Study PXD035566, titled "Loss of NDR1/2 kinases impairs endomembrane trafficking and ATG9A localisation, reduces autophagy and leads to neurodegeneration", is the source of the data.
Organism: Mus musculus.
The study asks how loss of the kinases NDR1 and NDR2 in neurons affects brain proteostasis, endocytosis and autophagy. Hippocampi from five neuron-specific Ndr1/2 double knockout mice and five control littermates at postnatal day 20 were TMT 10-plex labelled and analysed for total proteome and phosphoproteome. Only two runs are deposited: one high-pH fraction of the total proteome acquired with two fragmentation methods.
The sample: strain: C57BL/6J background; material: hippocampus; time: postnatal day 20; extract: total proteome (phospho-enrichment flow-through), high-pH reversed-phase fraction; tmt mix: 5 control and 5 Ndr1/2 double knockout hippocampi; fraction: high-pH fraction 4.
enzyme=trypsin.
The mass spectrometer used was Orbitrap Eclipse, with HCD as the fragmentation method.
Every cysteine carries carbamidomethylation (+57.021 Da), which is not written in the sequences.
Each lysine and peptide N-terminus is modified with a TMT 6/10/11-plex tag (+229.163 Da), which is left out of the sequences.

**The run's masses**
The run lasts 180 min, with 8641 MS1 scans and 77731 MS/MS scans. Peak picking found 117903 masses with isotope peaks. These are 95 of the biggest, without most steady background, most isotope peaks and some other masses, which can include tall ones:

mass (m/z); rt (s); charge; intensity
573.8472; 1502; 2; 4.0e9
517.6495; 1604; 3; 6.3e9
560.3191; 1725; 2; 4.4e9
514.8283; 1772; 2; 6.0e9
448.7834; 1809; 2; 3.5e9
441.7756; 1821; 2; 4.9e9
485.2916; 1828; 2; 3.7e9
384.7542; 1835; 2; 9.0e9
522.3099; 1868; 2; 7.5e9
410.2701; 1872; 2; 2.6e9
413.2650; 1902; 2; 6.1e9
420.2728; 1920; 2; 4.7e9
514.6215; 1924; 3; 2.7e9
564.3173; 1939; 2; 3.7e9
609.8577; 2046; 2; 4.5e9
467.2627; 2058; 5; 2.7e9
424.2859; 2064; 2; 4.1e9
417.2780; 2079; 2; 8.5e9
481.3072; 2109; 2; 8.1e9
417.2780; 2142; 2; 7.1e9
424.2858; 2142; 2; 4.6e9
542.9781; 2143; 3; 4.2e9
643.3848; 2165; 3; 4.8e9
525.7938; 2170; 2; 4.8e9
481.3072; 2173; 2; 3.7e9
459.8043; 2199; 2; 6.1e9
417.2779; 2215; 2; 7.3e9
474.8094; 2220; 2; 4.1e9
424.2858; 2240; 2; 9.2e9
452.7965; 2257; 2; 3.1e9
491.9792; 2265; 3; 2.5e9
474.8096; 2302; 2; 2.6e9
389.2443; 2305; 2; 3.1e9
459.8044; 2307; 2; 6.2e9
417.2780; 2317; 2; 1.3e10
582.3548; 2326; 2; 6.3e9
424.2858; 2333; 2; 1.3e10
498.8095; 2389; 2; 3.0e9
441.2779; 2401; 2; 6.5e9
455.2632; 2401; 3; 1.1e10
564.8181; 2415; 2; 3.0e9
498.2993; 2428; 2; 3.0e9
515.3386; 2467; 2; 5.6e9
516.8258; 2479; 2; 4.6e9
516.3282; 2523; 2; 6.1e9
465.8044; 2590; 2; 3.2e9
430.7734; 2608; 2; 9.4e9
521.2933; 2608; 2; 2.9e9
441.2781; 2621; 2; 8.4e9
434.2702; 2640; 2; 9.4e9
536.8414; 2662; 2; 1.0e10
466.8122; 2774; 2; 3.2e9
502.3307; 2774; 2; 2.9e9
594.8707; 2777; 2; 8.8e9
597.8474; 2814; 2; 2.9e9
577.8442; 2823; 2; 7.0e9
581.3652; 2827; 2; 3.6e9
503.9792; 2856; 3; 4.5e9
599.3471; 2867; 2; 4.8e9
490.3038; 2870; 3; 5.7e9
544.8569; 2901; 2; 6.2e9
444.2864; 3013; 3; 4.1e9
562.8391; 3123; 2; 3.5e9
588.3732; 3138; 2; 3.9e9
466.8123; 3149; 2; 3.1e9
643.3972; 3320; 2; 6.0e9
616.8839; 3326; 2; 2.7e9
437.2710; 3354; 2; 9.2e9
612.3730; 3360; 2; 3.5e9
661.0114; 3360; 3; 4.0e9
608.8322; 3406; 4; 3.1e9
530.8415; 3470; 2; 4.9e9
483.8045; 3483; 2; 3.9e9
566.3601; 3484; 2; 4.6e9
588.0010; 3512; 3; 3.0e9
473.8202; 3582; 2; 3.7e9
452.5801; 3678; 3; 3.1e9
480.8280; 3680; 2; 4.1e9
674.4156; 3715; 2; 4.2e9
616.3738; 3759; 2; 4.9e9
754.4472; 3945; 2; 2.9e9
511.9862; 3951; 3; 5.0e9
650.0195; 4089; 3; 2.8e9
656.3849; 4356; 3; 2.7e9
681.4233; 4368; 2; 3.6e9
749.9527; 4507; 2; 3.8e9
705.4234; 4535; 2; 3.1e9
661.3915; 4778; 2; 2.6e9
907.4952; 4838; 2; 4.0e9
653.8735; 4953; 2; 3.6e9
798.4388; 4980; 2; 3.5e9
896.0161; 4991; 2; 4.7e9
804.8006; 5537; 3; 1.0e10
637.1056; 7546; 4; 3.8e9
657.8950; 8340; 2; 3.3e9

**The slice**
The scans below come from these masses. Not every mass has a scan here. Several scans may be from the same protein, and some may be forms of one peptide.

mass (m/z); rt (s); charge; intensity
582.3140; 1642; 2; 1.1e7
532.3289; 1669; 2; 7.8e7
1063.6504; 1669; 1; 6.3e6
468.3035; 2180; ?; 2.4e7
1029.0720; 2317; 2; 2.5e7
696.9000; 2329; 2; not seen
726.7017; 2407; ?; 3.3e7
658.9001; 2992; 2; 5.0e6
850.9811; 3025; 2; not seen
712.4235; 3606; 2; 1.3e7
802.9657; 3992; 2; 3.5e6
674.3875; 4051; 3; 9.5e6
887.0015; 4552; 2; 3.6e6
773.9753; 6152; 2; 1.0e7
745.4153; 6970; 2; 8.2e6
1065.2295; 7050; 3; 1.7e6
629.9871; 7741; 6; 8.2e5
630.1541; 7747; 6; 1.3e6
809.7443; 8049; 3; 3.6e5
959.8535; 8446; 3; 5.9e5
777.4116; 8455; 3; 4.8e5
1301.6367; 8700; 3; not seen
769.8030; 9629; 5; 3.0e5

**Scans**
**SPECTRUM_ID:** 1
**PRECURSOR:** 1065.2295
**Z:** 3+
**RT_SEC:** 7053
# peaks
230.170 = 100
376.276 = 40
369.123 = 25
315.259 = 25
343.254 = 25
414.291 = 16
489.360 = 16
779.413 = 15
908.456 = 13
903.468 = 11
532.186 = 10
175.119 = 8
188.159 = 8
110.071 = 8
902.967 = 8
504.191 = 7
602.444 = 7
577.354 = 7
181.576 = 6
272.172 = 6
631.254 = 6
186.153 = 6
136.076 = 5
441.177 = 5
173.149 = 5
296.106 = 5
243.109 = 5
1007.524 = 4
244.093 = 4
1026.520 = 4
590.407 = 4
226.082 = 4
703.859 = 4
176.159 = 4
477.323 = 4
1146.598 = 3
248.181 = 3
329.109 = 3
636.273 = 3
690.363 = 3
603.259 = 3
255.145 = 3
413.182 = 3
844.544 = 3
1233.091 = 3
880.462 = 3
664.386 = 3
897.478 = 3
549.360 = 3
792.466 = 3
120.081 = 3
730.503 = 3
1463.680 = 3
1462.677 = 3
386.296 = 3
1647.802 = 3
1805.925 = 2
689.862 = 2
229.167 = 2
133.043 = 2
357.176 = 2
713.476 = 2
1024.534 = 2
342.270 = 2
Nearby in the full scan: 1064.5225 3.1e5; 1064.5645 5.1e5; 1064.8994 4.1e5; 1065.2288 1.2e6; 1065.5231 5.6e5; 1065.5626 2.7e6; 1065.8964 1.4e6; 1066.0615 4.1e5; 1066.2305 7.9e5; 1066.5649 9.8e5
Possible sequences: {"IAYSDEVRNELLGDAGNSSENQLIK": "99%"}
From: Vesicle transport through interaction with t-SNAREs homolog 1A (Vti1a, Q5FWJ7)
Ions assigned: 376.28: y1, 489.36: y2, 602.44: y3, 730.50: y4, 844.54: y5, 343.25: b1, 414.29: b2, 577.35: b3, 664.39: b4, 779.41: b5, 908.46: b6, 1007.52: b7, 703.86: b10++, 902.97: b14++, 713.48: y4-NH3, 1146.60: b8-NH3, 315.26: a1, 386.30: a2, 549.36: a3, 880.46: a6, 243.11: internal-AGN, 244.09: internal-GDA, 357.18: internal-NEL, 136.08: immonium Y, 230.17: whole tag, 903.47: b14++ isotope

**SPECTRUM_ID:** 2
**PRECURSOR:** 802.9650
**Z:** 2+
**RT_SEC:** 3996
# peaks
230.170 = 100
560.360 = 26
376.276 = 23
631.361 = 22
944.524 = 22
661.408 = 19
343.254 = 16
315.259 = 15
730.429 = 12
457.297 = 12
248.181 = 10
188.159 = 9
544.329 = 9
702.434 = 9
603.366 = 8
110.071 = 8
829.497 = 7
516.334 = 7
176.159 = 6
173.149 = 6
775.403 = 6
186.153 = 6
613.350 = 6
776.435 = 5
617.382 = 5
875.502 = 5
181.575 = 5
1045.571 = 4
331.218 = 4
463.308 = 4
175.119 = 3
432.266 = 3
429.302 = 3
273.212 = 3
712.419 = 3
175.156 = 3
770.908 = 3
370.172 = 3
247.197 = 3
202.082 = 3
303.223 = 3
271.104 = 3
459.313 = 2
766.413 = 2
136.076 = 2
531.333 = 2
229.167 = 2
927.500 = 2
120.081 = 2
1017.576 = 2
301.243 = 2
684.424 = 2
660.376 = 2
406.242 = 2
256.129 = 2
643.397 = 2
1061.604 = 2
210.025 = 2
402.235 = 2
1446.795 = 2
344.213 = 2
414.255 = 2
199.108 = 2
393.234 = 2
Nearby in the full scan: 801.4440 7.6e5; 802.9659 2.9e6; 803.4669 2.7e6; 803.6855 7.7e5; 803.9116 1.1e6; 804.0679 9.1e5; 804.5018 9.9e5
Possible sequences: {"LNSSVVDTPSK": "99%"}
From: ubiquitinyl hydrolase 1 (Usp31, E9Q6Y8)
Ions assigned: 376.28: y1, 463.31: y2, 560.36: y3, 661.41: y4, 776.44: y5, 875.50: y6, 1061.60: y8, 343.25: b1, 457.30: b2, 544.33: b3, 631.36: b4, 730.43: b5, 829.50: b6, 944.52: b7, 1045.57: b8, 643.40: y4-H2O, 613.35: b4-H2O, 712.42: b5-H2O, 927.50: b7-NH3, 315.26: a1, 429.30: a2, 516.33: a3, 603.37: a4, 702.43: a5, 1017.58: a8, 199.11: internal-TP, 202.08: internal-NS, 230.17: whole tag

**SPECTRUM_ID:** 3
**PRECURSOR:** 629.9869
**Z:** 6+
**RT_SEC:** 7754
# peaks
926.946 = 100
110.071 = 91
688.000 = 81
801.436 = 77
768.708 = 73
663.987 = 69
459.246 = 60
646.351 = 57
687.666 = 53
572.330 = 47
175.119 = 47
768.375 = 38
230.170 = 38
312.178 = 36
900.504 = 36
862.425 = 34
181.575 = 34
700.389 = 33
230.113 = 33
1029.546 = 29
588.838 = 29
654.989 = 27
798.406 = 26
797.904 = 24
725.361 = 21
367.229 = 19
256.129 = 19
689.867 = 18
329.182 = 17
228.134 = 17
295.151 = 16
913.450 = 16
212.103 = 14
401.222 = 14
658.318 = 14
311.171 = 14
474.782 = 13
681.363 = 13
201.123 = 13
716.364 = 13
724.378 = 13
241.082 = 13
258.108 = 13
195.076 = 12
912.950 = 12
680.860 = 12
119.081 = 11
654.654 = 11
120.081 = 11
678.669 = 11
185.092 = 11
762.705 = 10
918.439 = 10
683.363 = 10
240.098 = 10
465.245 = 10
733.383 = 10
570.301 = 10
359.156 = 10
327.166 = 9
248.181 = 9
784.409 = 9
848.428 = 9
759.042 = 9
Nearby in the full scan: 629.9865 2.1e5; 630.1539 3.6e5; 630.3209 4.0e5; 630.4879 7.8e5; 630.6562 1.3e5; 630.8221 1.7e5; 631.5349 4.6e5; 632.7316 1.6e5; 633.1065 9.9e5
Possible sequences: {"HLNRPTLDDSSEEEHAIEITTQEVTQLFHR": "99%"}
From: Syntaxin-16 (Stx16, Q8BVI5)
Ions assigned: 175.12: y1, 312.18: y2, 459.25: y3, 572.33: y4, 700.39: y5, 801.44: y6, 401.22: y6++, 900.50: y7, 1029.55: y8, 367.23: b1, 474.78: b6++, 588.84: b8++, 646.35: b9++, 689.87: b10++, 733.38: b11++, 797.90: b12++, 862.43: b13++, 926.95: b14++, 663.99: b15+++, 687.67: b16+++, 725.36: b17+++, 768.38: b18+++, 295.15: y2-NH3, 683.36: y5-NH3, 784.41: y6-NH3, 570.30: y9-H2O++, 680.86: b10-H2O++, 724.38: b11-H2O++, 918.44: b14-NH3++, 201.12: internal-VT, 212.10: internal-TQ-H2O, 228.13: internal-LN, 230.11: internal-TQ, 240.10: internal-QE-H2O, 258.11: internal-QE, 311.17: internal-VTQ-H2O, 329.18: internal-VTQ, 359.16: internal-TQE, 110.07: immonium H, 120.08: immonium F, 230.17: whole tag, 681.36: b10-H2O++ isotope, 688.00: b16+++ isotope, 768.71: b18+++ isotope, 798.41: b12++ isotope

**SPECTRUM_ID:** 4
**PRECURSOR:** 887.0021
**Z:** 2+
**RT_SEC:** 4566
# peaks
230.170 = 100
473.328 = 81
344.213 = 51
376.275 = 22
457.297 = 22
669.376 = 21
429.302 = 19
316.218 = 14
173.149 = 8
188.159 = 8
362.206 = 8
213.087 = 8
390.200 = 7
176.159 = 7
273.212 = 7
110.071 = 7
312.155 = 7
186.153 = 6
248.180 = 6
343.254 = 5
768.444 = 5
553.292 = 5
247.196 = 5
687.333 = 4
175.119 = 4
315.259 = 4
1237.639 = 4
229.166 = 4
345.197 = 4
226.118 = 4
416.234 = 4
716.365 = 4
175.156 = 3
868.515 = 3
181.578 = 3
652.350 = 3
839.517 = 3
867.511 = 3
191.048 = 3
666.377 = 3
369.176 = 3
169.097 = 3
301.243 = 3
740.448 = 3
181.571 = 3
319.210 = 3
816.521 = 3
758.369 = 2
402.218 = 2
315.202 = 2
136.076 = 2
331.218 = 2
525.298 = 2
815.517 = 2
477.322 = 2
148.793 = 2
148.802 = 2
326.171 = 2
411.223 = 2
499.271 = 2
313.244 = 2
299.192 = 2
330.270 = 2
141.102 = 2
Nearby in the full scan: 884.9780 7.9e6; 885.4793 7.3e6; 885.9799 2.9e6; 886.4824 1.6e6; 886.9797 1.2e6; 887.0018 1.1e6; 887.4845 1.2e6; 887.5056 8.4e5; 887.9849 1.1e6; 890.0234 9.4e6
Possible sequences: {"CPAEAVTPAGLTK": "90%"}
From: Microtubule-associated serine/threonine-protein kinase 1 (Mast1, Q9R1L5)
Ions assigned: 376.28: y1, 477.32: y2, 815.52: y6, 390.20: b1, 687.33: b4, 758.37: b5, 362.21: a1, 230.17: whole tag

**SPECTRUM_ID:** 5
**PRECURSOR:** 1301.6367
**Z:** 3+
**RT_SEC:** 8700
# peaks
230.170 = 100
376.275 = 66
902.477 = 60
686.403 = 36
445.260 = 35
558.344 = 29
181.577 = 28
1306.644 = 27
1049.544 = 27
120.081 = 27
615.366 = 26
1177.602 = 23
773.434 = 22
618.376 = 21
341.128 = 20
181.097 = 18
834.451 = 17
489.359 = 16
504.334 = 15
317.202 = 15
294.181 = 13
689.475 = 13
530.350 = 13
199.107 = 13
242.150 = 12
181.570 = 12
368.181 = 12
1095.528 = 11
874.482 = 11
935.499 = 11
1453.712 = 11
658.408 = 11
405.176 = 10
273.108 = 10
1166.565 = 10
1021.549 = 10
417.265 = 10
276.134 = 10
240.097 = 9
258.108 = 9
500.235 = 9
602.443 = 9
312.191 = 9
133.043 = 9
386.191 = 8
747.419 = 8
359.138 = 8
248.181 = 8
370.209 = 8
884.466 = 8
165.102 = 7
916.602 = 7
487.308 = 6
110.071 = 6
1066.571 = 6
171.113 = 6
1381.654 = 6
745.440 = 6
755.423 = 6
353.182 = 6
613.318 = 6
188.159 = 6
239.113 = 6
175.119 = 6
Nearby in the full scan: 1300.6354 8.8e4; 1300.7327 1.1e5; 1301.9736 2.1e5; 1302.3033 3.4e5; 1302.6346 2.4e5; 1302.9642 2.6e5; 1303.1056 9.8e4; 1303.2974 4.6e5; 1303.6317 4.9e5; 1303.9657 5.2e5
Possible sequences: {"SQIGASEFQEFCPTILQQLDSQACTSENQK": "99%"}
From: Metal cation symporter ZIP14 (Slc39a14, Q75N73)
Ions assigned: 376.28: y1, 504.33: y2, 618.38: y3, 747.42: y4, 834.45: y5, 935.50: y6, 1095.53: y7, 1166.57: y8, 1381.65: y10, 317.20: b1, 445.26: b2, 558.34: b3, 615.37: b4, 686.40: b5, 773.43: b6, 902.48: b7, 1049.54: b8, 1177.60: b9, 1306.64: b10, 1453.71: b11, 487.31: y2-NH3, 755.42: b6-H2O, 884.47: b7-H2O, 417.27: a2, 530.35: a3, 658.41: a5, 745.44: a6, 874.48: a7, 1021.55: a8, 171.11: internal-IG, 181.10: internal-PT-H2O, 199.11: internal-PT, 240.10: internal-QE-H2O, 242.15: internal-QI, 258.11: internal-QE, 276.13: internal-FQ, 294.18: internal-PTI-H2O, 312.19: internal-PTI, 341.13: internal-CPT-H2O, 359.14: internal-CPT, 370.21: internal-LQQ, 405.18: internal-EFQ, 120.08: immonium F, 133.04: immonium C(cam), 230.17: whole tag

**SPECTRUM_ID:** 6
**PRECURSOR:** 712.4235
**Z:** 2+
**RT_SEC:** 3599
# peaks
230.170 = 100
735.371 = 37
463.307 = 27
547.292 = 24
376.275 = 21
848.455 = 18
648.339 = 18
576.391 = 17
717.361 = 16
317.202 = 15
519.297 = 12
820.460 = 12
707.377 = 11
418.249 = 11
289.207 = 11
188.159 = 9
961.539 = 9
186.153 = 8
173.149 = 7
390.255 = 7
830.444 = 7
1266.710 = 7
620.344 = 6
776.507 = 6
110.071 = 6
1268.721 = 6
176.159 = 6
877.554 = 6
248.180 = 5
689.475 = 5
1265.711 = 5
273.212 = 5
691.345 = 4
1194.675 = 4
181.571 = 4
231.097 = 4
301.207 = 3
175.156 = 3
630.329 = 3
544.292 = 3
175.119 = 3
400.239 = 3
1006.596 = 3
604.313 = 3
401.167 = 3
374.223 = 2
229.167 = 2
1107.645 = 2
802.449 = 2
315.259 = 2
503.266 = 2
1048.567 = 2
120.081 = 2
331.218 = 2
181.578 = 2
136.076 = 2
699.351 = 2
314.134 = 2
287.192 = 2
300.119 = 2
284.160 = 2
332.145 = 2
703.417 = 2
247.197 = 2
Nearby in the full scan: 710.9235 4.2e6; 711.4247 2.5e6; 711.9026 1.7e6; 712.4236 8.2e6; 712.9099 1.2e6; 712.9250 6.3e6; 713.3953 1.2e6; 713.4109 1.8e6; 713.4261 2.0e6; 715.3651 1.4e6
Possible sequences: {"STETSIISK": "99%"}
From: Transcriptional regulator ATRX (Atrx, Q61687)
Ions assigned: 376.28: y1, 463.31: y2, 576.39: y3, 689.48: y4, 776.51: y5, 877.55: y6, 1006.60: y7, 1107.65: y8, 317.20: b1, 418.25: b2, 547.29: b3, 648.34: b4, 735.37: b5, 848.46: b6, 961.54: b7, 1048.57: b8, 400.24: b2-H2O, 630.33: b4-H2O, 717.36: b5-H2O, 830.44: b6-H2O, 289.21: a1, 390.26: a2, 519.30: a3, 620.34: a4, 707.38: a5, 820.46: a6, 703.42: precursor-H2O++, 231.10: internal-TE, 314.13: internal-TET-H2O, 332.15: internal-TET, 230.17: whole tag

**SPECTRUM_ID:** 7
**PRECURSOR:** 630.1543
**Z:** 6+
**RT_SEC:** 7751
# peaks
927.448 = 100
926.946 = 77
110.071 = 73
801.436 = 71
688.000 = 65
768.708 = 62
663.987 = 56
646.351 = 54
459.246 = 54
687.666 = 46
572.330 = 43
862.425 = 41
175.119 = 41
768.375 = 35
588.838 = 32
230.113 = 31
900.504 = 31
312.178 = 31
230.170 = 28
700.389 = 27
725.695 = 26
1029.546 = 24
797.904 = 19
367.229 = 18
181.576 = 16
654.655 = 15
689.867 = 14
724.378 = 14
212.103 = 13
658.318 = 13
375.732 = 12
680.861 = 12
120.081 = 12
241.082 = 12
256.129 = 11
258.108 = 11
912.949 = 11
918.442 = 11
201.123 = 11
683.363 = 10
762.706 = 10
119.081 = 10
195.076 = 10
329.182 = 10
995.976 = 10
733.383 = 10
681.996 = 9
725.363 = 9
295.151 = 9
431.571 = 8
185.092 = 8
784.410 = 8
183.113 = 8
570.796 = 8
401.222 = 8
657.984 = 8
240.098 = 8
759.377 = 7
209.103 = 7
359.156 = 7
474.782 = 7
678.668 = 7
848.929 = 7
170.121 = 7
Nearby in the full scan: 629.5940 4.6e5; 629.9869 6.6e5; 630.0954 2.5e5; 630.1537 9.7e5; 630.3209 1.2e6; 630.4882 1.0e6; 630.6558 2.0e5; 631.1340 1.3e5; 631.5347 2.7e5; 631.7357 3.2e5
Possible sequences: {"HLNRPTLDDSSEEEHAIEITTQEVTQLFHR at M+1": "99%"}
From: Syntaxin-16 (Stx16, Q8BVI5)
Ions assigned: 175.12: y1, 312.18: y2, 459.25: y3, 572.33: y4, 700.39: y5, 801.44: y6, 401.22: y6++, 900.50: y7, 1029.55: y8, 367.23: b1, 375.73: b4++, 474.78: b6++, 588.84: b8++, 646.35: b9++, 689.87: b10++, 733.38: b11++, 797.90: b12++, 862.43: b13++, 926.95: b14++, 663.99: b15+++, 687.67: b16+++, 725.36: b17+++, 768.38: b18+++, 295.15: y2-NH3, 683.36: y5-NH3, 784.41: y6-NH3, 570.80: y9-NH3++, 680.86: b10-H2O++, 724.38: b11-H2O++, 918.44: b14-NH3++, 183.11: internal-VT-H2O, 201.12: internal-VT, 209.10: internal-HA, 212.10: internal-TQ-H2O, 230.11: internal-TQ, 240.10: internal-QE-H2O, 258.11: internal-QE, 329.18: internal-VTQ, 359.16: internal-TQE, 110.07: immonium H, 120.08: immonium F, 230.17: whole tag, 688.00: b16+++ isotope, 725.70: b17+++ isotope, 768.71: b18+++ isotope, 927.45: b14++ isotope

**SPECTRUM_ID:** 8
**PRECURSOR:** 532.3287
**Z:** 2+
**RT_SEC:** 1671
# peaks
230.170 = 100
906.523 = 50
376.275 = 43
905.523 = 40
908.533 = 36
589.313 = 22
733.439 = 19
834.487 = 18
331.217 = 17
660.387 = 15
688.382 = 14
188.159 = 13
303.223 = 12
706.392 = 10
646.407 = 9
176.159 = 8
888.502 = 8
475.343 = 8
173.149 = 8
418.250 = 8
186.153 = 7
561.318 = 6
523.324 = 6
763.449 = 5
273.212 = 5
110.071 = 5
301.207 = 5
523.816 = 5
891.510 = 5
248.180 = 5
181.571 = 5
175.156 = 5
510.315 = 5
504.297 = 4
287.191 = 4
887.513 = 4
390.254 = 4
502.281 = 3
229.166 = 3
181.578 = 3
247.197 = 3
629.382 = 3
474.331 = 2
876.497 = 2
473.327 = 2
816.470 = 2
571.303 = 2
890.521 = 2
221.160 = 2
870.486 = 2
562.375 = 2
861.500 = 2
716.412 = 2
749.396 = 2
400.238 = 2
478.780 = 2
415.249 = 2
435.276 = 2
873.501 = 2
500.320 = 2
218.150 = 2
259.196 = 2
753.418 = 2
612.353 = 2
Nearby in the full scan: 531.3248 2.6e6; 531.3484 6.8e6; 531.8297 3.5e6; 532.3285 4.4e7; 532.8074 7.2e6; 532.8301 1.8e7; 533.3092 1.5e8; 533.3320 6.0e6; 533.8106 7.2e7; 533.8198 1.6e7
Possible sequences: {"AGGSSVK": "99%"}
From: ubiquitinyl hydrolase 1 (Usp31, E9Q6Y8)
Ions assigned: 376.28: y1, 475.34: y2, 562.38: y3, 763.45: y6, 301.21: b1, 415.25: b3, 502.28: b4, 589.31: b5, 688.38: b6, 571.30: b5-H2O, 273.21: a1, 561.32: a5, 660.39: a6, 523.32: precursor-H2O++, 523.82: precursor-NH3++, 230.17: whole tag

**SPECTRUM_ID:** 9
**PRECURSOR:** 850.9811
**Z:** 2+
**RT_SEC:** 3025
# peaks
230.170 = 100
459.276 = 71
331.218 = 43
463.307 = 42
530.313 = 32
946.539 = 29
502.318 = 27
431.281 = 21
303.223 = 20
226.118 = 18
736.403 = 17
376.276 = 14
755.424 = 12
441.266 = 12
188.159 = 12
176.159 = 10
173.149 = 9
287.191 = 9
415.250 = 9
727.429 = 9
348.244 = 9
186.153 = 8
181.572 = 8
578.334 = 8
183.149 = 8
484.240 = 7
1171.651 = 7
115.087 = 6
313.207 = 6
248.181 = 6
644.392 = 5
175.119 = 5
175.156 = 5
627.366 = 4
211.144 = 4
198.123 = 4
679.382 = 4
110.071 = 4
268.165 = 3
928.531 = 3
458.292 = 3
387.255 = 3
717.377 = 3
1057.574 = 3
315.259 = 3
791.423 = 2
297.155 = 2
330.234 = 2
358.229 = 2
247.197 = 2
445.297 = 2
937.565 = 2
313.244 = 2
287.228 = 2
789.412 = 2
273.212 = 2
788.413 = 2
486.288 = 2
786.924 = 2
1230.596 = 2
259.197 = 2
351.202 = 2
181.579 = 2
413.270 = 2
Possible sequences: {"TQAPQPLGTDSK": "99%"}
From: Microtubule-associated serine/threonine-protein kinase 1 (Mast1, Q9R1L5)
Ions assigned: 376.28: y1, 463.31: y2, 578.33: y3, 679.38: y4, 736.40: y5, 946.54: y7, 1171.65: y9, 331.22: b1, 459.28: b2, 530.31: b3, 627.37: b4, 755.42: b5, 445.30: y2-H2O, 928.53: y7-H2O, 1057.57: y8-NH3, 441.27: b2-H2O, 303.22: a1, 431.28: a2, 502.32: a3, 727.43: a5, 183.15: internal-PL-CO, 198.12: internal-PQ-CO, 211.14: internal-PL, 226.12: internal-PQ, 268.17: internal-PLG, 297.16: internal-QAP, 484.24: internal-PLGTD, 230.17: whole tag

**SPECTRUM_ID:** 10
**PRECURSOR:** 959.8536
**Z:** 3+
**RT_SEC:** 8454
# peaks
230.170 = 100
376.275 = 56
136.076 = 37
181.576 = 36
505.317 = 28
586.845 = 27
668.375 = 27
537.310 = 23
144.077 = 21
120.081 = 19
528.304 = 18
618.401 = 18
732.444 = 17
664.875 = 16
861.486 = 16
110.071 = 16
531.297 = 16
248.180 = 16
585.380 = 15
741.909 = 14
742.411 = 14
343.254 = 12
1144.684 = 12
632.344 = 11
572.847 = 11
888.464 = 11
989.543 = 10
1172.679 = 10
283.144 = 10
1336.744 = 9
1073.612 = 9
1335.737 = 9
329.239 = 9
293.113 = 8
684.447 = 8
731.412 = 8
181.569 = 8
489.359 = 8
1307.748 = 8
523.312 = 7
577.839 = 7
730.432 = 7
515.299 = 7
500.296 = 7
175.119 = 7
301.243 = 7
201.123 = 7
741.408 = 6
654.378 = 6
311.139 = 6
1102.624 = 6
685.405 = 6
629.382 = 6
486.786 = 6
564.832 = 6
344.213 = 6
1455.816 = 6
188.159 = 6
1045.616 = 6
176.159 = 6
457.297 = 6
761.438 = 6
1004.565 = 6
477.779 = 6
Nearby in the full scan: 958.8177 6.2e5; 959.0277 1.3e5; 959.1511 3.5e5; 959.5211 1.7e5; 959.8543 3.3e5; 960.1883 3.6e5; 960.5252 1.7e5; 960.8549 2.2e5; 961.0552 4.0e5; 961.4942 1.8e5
Possible sequences: {"SRDGLITTVYFYELQENLEK at M+1": "99%"}
From: Microtubule-associated serine/threonine-protein kinase 1 (Mast1, Q9R1L5)
Ions assigned: 376.28: y1, 505.32: y2, 618.40: y3, 732.44: y4, 861.49: y5, 989.54: y6, 1102.62: y7, 486.79: b7++, 1073.61: b8, 537.31: b8++, 1172.68: b9, 586.85: b9++, 1335.74: b10, 668.38: b10++, 741.91: b11++, 741.41: b5-NH3, 477.78: b7-H2O++, 528.30: b8-H2O++, 577.84: b9-H2O++, 1045.62: a8, 1144.68: a9, 1307.75: a10, 201.12: internal-TV, 283.14: internal-YF-CO, 293.11: internal-YE, 311.14: internal-YF, 120.08: immonium F, 136.08: immonium Y, 230.17: whole tag, 742.41: b11++ isotope, 1336.74: b10 isotope

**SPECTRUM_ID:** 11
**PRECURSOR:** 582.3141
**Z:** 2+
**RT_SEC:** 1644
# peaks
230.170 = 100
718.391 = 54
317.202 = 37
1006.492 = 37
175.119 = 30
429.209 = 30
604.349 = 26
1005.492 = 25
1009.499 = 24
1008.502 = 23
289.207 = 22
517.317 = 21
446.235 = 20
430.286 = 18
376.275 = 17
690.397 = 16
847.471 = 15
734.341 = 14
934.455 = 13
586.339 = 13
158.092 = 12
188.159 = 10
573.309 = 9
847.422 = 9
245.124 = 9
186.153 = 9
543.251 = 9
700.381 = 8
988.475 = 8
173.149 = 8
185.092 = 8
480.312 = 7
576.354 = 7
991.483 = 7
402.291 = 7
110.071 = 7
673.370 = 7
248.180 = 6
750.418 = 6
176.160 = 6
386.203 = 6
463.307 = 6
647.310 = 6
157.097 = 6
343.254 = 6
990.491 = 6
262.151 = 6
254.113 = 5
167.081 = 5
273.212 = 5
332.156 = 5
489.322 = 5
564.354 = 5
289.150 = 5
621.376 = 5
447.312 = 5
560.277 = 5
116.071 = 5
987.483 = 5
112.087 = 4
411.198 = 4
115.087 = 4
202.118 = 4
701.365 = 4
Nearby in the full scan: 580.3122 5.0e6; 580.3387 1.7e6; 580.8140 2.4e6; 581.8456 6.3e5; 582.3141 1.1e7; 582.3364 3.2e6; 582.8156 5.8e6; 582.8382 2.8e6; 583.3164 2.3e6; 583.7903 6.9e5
Possible sequences: {"SLSSNPSSR": "99%"}
From: Microtubule-associated serine/threonine-protein kinase 1 (Mast1, Q9R1L5) (or a close relative)
Ions assigned: 175.12: y1, 262.15: y2, 446.24: y4, 560.28: y5, 647.31: y6, 734.34: y7, 847.42: y8, 317.20: b1, 430.29: b2, 517.32: b3, 604.35: b4, 718.39: b5, 158.09: y1-NH3, 245.12: y2-NH3, 332.16: y3-NH3, 429.21: y4-NH3, 543.25: y5-NH3, 586.34: b4-H2O, 700.38: b5-H2O, 701.37: b5-NH3, 289.21: a1, 402.29: a2, 489.32: a3, 576.35: a4, 690.40: a5, 573.31: precursor-H2O++, 157.10: internal-PS-CO, 167.08: internal-PS-H2O, 185.09: internal-PS, 112.09: immonium R-NH3, 230.17: whole tag

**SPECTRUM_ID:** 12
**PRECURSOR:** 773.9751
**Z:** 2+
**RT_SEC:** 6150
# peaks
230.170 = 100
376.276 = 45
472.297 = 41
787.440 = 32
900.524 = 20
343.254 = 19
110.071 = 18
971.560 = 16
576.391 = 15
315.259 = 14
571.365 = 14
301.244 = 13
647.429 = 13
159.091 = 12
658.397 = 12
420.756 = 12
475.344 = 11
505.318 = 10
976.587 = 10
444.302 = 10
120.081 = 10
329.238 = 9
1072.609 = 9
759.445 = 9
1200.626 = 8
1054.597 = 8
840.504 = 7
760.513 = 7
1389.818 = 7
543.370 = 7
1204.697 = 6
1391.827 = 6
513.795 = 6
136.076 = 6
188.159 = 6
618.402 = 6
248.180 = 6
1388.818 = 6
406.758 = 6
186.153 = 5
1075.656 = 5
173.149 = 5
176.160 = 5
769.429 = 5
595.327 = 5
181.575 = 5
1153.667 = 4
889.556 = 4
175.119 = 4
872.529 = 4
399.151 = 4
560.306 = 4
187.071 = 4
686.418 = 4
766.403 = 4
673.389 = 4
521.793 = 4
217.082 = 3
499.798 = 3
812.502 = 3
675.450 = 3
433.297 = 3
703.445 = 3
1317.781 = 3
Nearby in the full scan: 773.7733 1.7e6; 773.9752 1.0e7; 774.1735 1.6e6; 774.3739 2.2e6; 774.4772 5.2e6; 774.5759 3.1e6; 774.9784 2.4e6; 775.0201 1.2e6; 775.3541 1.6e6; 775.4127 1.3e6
Possible sequences: {"LEVSELATVK": "99%"}
From: Transcriptional regulator ATRX (Atrx, Q61687)
Ions assigned: 376.28: y1, 475.34: y2, 576.39: y3, 647.43: y4, 760.51: y5, 889.56: y6, 976.59: y7, 1075.66: y8, 1204.70: y9, 343.25: b1, 472.30: b2, 571.37: b3, 658.40: b4, 787.44: b5, 900.52: b6, 971.56: b7, 1072.61: b8, 872.53: y6-NH3, 769.43: b5-H2O, 1054.60: b8-H2O, 1153.67: b9-H2O, 315.26: a1, 444.30: a2, 543.37: a3, 759.45: a5, 217.08: internal-SE, 230.17: whole tag

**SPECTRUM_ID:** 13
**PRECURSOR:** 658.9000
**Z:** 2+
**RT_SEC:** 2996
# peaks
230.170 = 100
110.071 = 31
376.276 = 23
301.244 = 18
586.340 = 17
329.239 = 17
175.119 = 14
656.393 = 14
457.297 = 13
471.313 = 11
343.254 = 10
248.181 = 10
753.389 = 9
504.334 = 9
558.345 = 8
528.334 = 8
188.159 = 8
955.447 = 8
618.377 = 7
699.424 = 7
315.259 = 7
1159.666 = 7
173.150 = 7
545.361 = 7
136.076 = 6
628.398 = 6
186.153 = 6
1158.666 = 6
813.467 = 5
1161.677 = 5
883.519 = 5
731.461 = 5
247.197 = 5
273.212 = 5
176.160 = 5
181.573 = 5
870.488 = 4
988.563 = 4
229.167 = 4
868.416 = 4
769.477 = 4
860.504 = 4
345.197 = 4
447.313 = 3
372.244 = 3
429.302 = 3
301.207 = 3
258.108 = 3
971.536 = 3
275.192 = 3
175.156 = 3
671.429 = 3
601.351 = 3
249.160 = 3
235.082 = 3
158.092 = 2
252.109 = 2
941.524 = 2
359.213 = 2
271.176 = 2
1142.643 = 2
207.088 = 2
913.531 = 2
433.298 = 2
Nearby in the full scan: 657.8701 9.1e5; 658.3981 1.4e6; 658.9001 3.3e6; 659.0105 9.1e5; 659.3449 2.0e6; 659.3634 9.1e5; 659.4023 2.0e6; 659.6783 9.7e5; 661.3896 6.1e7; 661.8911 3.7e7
Possible sequences: {"VQELNGAK": "99%"}
From: Armadillo repeat-containing X-linked protein 2 (Armcx2, Q6A058)
Ions assigned: 376.28: y1, 447.31: y2, 504.33: y3, 618.38: y4, 731.46: y5, 860.50: y6, 988.56: y7, 329.24: b1, 457.30: b2, 586.34: b3, 699.42: b4, 813.47: b5, 870.49: b6, 941.52: b7, 601.35: y4-NH3, 971.54: y7-NH3, 301.24: a1, 429.30: a2, 558.35: a3, 671.43: a4, 913.53: a7, 230.17: whole tag

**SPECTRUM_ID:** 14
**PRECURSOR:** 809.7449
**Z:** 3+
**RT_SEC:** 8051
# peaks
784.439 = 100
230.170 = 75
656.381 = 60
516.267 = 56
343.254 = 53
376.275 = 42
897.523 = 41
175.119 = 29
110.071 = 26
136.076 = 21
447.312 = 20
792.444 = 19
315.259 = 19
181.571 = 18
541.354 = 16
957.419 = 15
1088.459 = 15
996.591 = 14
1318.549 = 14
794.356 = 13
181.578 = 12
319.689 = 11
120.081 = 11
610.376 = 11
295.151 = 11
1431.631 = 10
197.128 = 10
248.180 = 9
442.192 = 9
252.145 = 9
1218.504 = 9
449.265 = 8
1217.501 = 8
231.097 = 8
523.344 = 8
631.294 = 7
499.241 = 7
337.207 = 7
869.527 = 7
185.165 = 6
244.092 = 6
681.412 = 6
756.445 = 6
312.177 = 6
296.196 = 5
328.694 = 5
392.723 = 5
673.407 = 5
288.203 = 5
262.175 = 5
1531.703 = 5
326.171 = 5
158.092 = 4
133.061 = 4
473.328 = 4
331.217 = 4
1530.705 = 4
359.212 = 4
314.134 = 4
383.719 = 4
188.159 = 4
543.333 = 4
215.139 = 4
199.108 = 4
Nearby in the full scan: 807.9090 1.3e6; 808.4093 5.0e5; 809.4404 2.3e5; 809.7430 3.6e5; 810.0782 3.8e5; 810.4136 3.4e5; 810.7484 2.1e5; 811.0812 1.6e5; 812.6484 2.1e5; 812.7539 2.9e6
Possible sequences: {"IPTDQIVLTEMYYDGFHR": "99%"}
From: ubiquitinyl hydrolase 1 (Usp31, E9Q6Y8)
Ions assigned: 175.12: y1, 312.18: y2, 516.27: y4, 631.29: y5, 794.36: y6, 957.42: y7, 1088.46: y8, 1217.50: y9, 1318.55: y10, 1431.63: y11, 1530.71: y12, 343.25: b1, 541.35: b3, 656.38: b4, 784.44: b5, 897.52: b6, 996.59: b7, 158.09: y1-NH3, 295.15: y2-NH3, 499.24: y4-NH3, 523.34: b3-H2O, 315.26: a1, 756.45: a5, 869.53: a6, 197.13: internal-LT-H2O, 199.11: internal-PT, 215.14: internal-LT, 231.10: internal-TE, 244.09: internal-DQ, 314.13: internal-PTD, 442.19: internal-PTDQ, 110.07: immonium H, 120.08: immonium F, 136.08: immonium Y, 230.17: whole tag, 1218.50: y9 isotope, 1531.70: y12 isotope

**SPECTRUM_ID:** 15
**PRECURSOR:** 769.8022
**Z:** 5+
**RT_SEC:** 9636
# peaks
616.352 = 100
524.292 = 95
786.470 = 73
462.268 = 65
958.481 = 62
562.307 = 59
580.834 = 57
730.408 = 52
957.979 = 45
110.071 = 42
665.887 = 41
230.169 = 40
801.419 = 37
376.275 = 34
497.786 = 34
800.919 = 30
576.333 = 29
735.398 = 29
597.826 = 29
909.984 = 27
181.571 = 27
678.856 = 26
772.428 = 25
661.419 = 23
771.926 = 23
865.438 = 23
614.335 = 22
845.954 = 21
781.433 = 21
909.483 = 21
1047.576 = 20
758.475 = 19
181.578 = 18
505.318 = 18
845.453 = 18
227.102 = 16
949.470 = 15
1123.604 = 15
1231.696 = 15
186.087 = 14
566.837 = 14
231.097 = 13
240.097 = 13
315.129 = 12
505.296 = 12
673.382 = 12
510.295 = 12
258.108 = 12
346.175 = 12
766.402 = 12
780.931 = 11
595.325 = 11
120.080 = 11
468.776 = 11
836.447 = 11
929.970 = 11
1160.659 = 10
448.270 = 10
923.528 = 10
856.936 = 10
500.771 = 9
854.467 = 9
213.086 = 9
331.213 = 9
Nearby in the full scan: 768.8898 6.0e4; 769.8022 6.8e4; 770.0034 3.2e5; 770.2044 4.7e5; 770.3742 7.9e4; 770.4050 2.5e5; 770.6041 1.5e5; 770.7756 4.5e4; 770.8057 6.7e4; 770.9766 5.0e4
Possible sequences: {"RLEAGYQIAVETEQIGQEMLENLSHDREK": "99%"}
From: Vesicle transport through interaction with t-SNAREs homolog 1A (Vti1a, Q5FWJ7)
Ions assigned: 376.28: y1, 505.32: y2, 661.42: y3, 331.21: y3++, 500.77: y6++, 614.34: y8++, 678.86: y9++, 735.40: y10++, 800.92: y11++, 865.44: y12++, 957.98: y14++, 1047.58: b7, 524.29: b7++, 1160.66: b8, 580.83: b8++, 1231.70: b9, 616.35: b9++, 665.89: b10++, 730.41: b11++, 780.93: b12++, 845.45: b13++, 909.48: b14++, 949.47: y14-NH3++, 771.93: b12-H2O++, 836.45: b13-H2O++, 766.40: precursor-NH3^5, 186.09: internal-GQ, 213.09: internal-ET-H2O, 231.10: internal-ET, 240.10: internal-EQ-H2O, 258.11: internal-EQ, 315.13: internal-GQE, 110.07: immonium H, 230.17: whole tag, 772.43: b12-H2O++ isotope, 781.43: b12++ isotope, 801.42: y11++ isotope, 845.95: b13++ isotope, 909.98: b14++ isotope, 958.48: y14++ isotope

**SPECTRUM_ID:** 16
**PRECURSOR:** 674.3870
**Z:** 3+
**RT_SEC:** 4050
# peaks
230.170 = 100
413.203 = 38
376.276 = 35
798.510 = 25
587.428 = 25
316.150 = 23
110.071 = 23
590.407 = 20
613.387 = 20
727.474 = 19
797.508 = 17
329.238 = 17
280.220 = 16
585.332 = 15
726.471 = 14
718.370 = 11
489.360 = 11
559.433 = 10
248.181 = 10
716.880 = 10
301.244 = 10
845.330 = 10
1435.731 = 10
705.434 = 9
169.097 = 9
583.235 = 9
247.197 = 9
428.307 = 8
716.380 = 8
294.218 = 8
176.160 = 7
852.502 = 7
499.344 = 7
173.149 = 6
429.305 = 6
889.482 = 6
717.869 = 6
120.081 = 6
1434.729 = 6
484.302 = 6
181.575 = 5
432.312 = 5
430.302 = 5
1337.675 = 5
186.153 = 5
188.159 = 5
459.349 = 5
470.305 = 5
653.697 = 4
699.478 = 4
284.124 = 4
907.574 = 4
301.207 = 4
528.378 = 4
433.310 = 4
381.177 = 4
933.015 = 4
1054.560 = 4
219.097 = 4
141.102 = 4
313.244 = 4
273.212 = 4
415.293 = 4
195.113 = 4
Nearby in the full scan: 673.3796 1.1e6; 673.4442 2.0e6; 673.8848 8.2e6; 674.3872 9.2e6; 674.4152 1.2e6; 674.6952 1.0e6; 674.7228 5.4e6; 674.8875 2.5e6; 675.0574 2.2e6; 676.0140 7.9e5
Possible sequences: {"KPPGESDFDTIK": "99%"}
From: Microtubule-associated serine/threonine-protein kinase 1 (Mast1, Q9R1L5)
Ions assigned: 376.28: y1, 489.36: y2, 590.41: y3, 705.43: y4, 852.50: y5, 1054.56: y7, 1337.68: y10, 1434.73: y11, 717.87: y11++, 587.43: b1, 294.22: b1++, 484.30: b5++, 585.33: b7++, 716.38: b9++, 559.43: a1, 284.12: internal-PGE, 381.18: internal-PPGE, 583.24: internal-PPGESD, 120.08: immonium F, 230.17: whole tag, 716.88: b9++ isotope, 1435.73: y11 isotope
Probable co-eluting peptide: VVANLAHPPAE, charge 2, m/z 673.88; its peaks: 219.10: y2, 316.15: y3, 413.20: y4, 428.31: b2, 499.34: b3, 613.39: b4, 726.47: b5, 797.51: b6

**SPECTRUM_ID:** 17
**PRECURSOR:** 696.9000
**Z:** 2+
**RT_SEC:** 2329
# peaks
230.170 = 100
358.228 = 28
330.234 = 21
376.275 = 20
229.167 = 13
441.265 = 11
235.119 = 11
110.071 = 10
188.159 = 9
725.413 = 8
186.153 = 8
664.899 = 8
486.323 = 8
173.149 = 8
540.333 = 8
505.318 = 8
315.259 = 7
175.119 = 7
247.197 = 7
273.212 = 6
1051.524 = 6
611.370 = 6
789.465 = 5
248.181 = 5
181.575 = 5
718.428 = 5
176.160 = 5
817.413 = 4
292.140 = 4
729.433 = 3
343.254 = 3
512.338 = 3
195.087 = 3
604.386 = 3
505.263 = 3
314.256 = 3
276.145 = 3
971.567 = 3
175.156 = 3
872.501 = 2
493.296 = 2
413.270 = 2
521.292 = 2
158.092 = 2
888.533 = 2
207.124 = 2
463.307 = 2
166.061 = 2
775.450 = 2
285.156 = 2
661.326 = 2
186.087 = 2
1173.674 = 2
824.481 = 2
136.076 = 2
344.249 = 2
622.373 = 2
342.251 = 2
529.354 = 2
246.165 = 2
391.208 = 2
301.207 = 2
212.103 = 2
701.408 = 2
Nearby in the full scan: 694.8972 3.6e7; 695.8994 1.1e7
Possible sequences: {"QM(ox)VANVEK": "99%"}
From: Vesicle transport through interaction with t-SNAREs homolog 1A (Vti1a, Q5FWJ7)
Ions assigned: 376.28: y1, 505.32: y2, 604.39: y3, 718.43: y4, 789.47: y5, 888.53: y6, 358.23: b1, 505.26: b2, 701.41: y4-NH3, 971.57: y7-CH4SO, 441.27: b2-CH4SO, 540.33: b3-CH4SO, 611.37: b4-CH4SO, 725.41: b5-CH4SO, 824.48: b6-CH4SO, 330.23: a1, 664.90: precursor-CH4SO++, 285.16: internal-VAN, 230.17: whole tag

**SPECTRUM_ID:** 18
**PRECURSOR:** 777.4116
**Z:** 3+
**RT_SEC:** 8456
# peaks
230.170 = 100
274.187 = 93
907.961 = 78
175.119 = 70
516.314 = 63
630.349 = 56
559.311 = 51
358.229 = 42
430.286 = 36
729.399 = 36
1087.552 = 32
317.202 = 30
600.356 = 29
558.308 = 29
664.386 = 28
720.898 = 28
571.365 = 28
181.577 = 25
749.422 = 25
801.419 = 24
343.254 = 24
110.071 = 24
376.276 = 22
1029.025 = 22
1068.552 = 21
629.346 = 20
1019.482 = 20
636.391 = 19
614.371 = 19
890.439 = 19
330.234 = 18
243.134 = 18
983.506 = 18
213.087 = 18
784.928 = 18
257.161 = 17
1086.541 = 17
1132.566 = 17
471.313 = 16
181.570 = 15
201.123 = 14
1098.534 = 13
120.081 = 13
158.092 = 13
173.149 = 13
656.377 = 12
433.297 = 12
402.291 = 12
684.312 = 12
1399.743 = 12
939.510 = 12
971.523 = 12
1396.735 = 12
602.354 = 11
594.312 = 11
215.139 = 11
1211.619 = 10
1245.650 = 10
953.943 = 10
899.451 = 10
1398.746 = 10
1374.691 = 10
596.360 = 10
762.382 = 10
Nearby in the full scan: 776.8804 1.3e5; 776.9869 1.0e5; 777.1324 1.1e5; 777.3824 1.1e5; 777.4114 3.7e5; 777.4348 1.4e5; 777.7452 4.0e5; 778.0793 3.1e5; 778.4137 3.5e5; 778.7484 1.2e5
Possible sequences: {"QLEEARELLEQMDLEVR": "99%"}
From: Vesicle transport through interaction with t-SNAREs homolog 1A (Vti1a, Q5FWJ7)
Ions assigned: 175.12: y1, 274.19: y2, 516.31: y4, 762.38: y6, 890.44: y7, 1019.48: y8, 1132.57: y9, 1245.65: y10, 1374.69: y11, 801.42: y13++, 358.23: b1, 471.31: b2, 600.36: b3, 729.40: b4, 656.38: b9++, 720.90: b10++, 784.93: b11++, 907.96: b13++, 1029.03: b15++, 158.09: y1-NH3, 257.16: y2-NH3, 939.51: b6-NH3, 1068.55: b7-NH3, 899.45: b13-NH3++, 330.23: a1, 215.14: internal-LE-CO, 243.13: internal-LE, 230.17: whole tag

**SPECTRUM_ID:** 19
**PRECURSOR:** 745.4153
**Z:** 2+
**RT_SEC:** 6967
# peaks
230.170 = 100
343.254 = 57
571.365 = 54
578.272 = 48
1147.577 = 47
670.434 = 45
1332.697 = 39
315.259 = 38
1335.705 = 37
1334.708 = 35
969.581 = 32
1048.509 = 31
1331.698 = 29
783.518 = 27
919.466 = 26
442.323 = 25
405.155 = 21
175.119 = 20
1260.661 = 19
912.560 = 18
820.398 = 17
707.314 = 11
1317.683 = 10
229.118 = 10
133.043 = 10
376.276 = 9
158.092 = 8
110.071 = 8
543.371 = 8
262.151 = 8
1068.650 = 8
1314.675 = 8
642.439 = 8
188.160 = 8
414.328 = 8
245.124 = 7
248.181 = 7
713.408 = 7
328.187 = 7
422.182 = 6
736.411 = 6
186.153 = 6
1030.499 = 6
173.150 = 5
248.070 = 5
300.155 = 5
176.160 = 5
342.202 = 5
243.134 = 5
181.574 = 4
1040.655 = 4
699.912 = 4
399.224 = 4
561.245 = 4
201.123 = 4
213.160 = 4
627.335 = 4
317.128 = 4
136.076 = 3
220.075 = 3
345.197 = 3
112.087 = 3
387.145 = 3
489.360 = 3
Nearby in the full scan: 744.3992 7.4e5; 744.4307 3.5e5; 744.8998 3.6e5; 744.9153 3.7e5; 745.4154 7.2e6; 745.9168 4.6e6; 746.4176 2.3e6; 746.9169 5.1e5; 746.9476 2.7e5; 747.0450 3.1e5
Possible sequences: {"LVEVLEGVCSR": "99%"}
From: Protein disulfide isomerase Creld1 (Creld1, Q91XD7)
Ions assigned: 175.12: y1, 262.15: y2, 422.18: y3, 578.27: y5, 707.31: y6, 820.40: y7, 919.47: y8, 1048.51: y9, 1147.58: y10, 343.25: b1, 442.32: b2, 571.37: b3, 670.43: b4, 783.52: b5, 912.56: b6, 969.58: b7, 1068.65: b8, 158.09: y1-NH3, 245.12: y2-NH3, 405.16: y3-NH3, 561.25: y5-NH3, 1030.50: y9-H2O, 315.26: a1, 414.33: a2, 543.37: a3, 642.44: a4, 1040.66: a8, 736.41: precursor-H2O++, 201.12: internal-VE-CO, 213.16: internal-VL, 220.08: internal-CS-CO, 229.12: internal-VE, 243.13: internal-LE, 248.07: internal-CS, 300.16: internal-LEG, 317.13: internal-GVC, 328.19: internal-VEV, 342.20: internal-EVL, 399.22: internal-VLEG, 112.09: immonium R-NH3, 133.04: immonium C(cam), 230.17: whole tag

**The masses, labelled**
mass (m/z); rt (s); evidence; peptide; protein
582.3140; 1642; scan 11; SLSSNPSSR; Mast1 (or a close relative)
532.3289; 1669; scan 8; AGGSSVK; Usp31
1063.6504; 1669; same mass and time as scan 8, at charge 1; AGGSSVK; Usp31
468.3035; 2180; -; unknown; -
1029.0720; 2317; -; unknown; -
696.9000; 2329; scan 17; QM(ox)VANVEK; Vti1a
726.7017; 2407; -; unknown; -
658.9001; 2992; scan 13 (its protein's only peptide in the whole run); VQELNGAK; Armcx2 (rests on one peptide)
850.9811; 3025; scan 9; TQAPQPLGTDSK; Mast1
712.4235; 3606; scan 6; STETSIISK; Atrx
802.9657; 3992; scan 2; LNSSVVDTPSK; Usp31
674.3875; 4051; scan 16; KPPGESDFDTIK; Mast1
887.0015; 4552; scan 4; CPAEAVTPAGLTK; Mast1
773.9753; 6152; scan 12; LEVSELATVK; Atrx
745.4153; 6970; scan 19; LVEVLEGVCSR; Creld1
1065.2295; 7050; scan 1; IAYSDEVRNELLGDAGNSSENQLIK; Vti1a
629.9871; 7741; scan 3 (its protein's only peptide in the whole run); HLNRPTLDDSSEEEHAIEITTQEVTQLFHR; Stx16 (rests on one peptide)
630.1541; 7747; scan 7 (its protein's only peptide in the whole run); HLNRPTLDDSSEEEHAIEITTQEVTQLFHR at M+1; Stx16 (rests on one peptide)
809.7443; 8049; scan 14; IPTDQIVLTEMYYDGFHR; Usp31
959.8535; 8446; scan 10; SRDGLITTVYFYELQENLEK at M+1; Mast1
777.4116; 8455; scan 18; QLEEARELLEQMDLEVR; Vti1a
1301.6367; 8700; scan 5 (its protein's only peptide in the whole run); SQIGASEFQEFCPTILQQLDSQACTSENQK; Slc39a14 (rests on one peptide)
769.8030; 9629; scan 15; RLEAGYQIAVETEQIGQEMLENLSHDREK; Vti1a

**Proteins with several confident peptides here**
- Scans 1, 15, 17 and 18: 4 peptides of Vesicle transport through interaction with t-SNAREs homolog 1A (Vti1a, Q5FWJ7). These scans cover residues 36-60, 93-117 and 138-166 of its 224 residues.
- Scans 2, 8 and 14: 3 peptides of ubiquitinyl hydrolase 1 (Usp31, E9Q6Y8). These scans cover residues 353-370, 951-961 and 1248-1254 of its 1344 residues.
- Scans 4, 9, 10, 11 and 16: 5 peptides of Microtubule-associated serine/threonine-protein kinase 1 (Mast1, Q9R1L5). These scans cover residues 235-254, 369-380, 943-951, 1448-1459 and 1547-1559 of its 1570 residues. 1 of the peptides could also come from a close relative.
- Scans 6 and 12: 2 peptides of Transcriptional regulator ATRX (Atrx, Q61687). These scans cover residues 779-787 and 1636-1645 of its 2476 residues.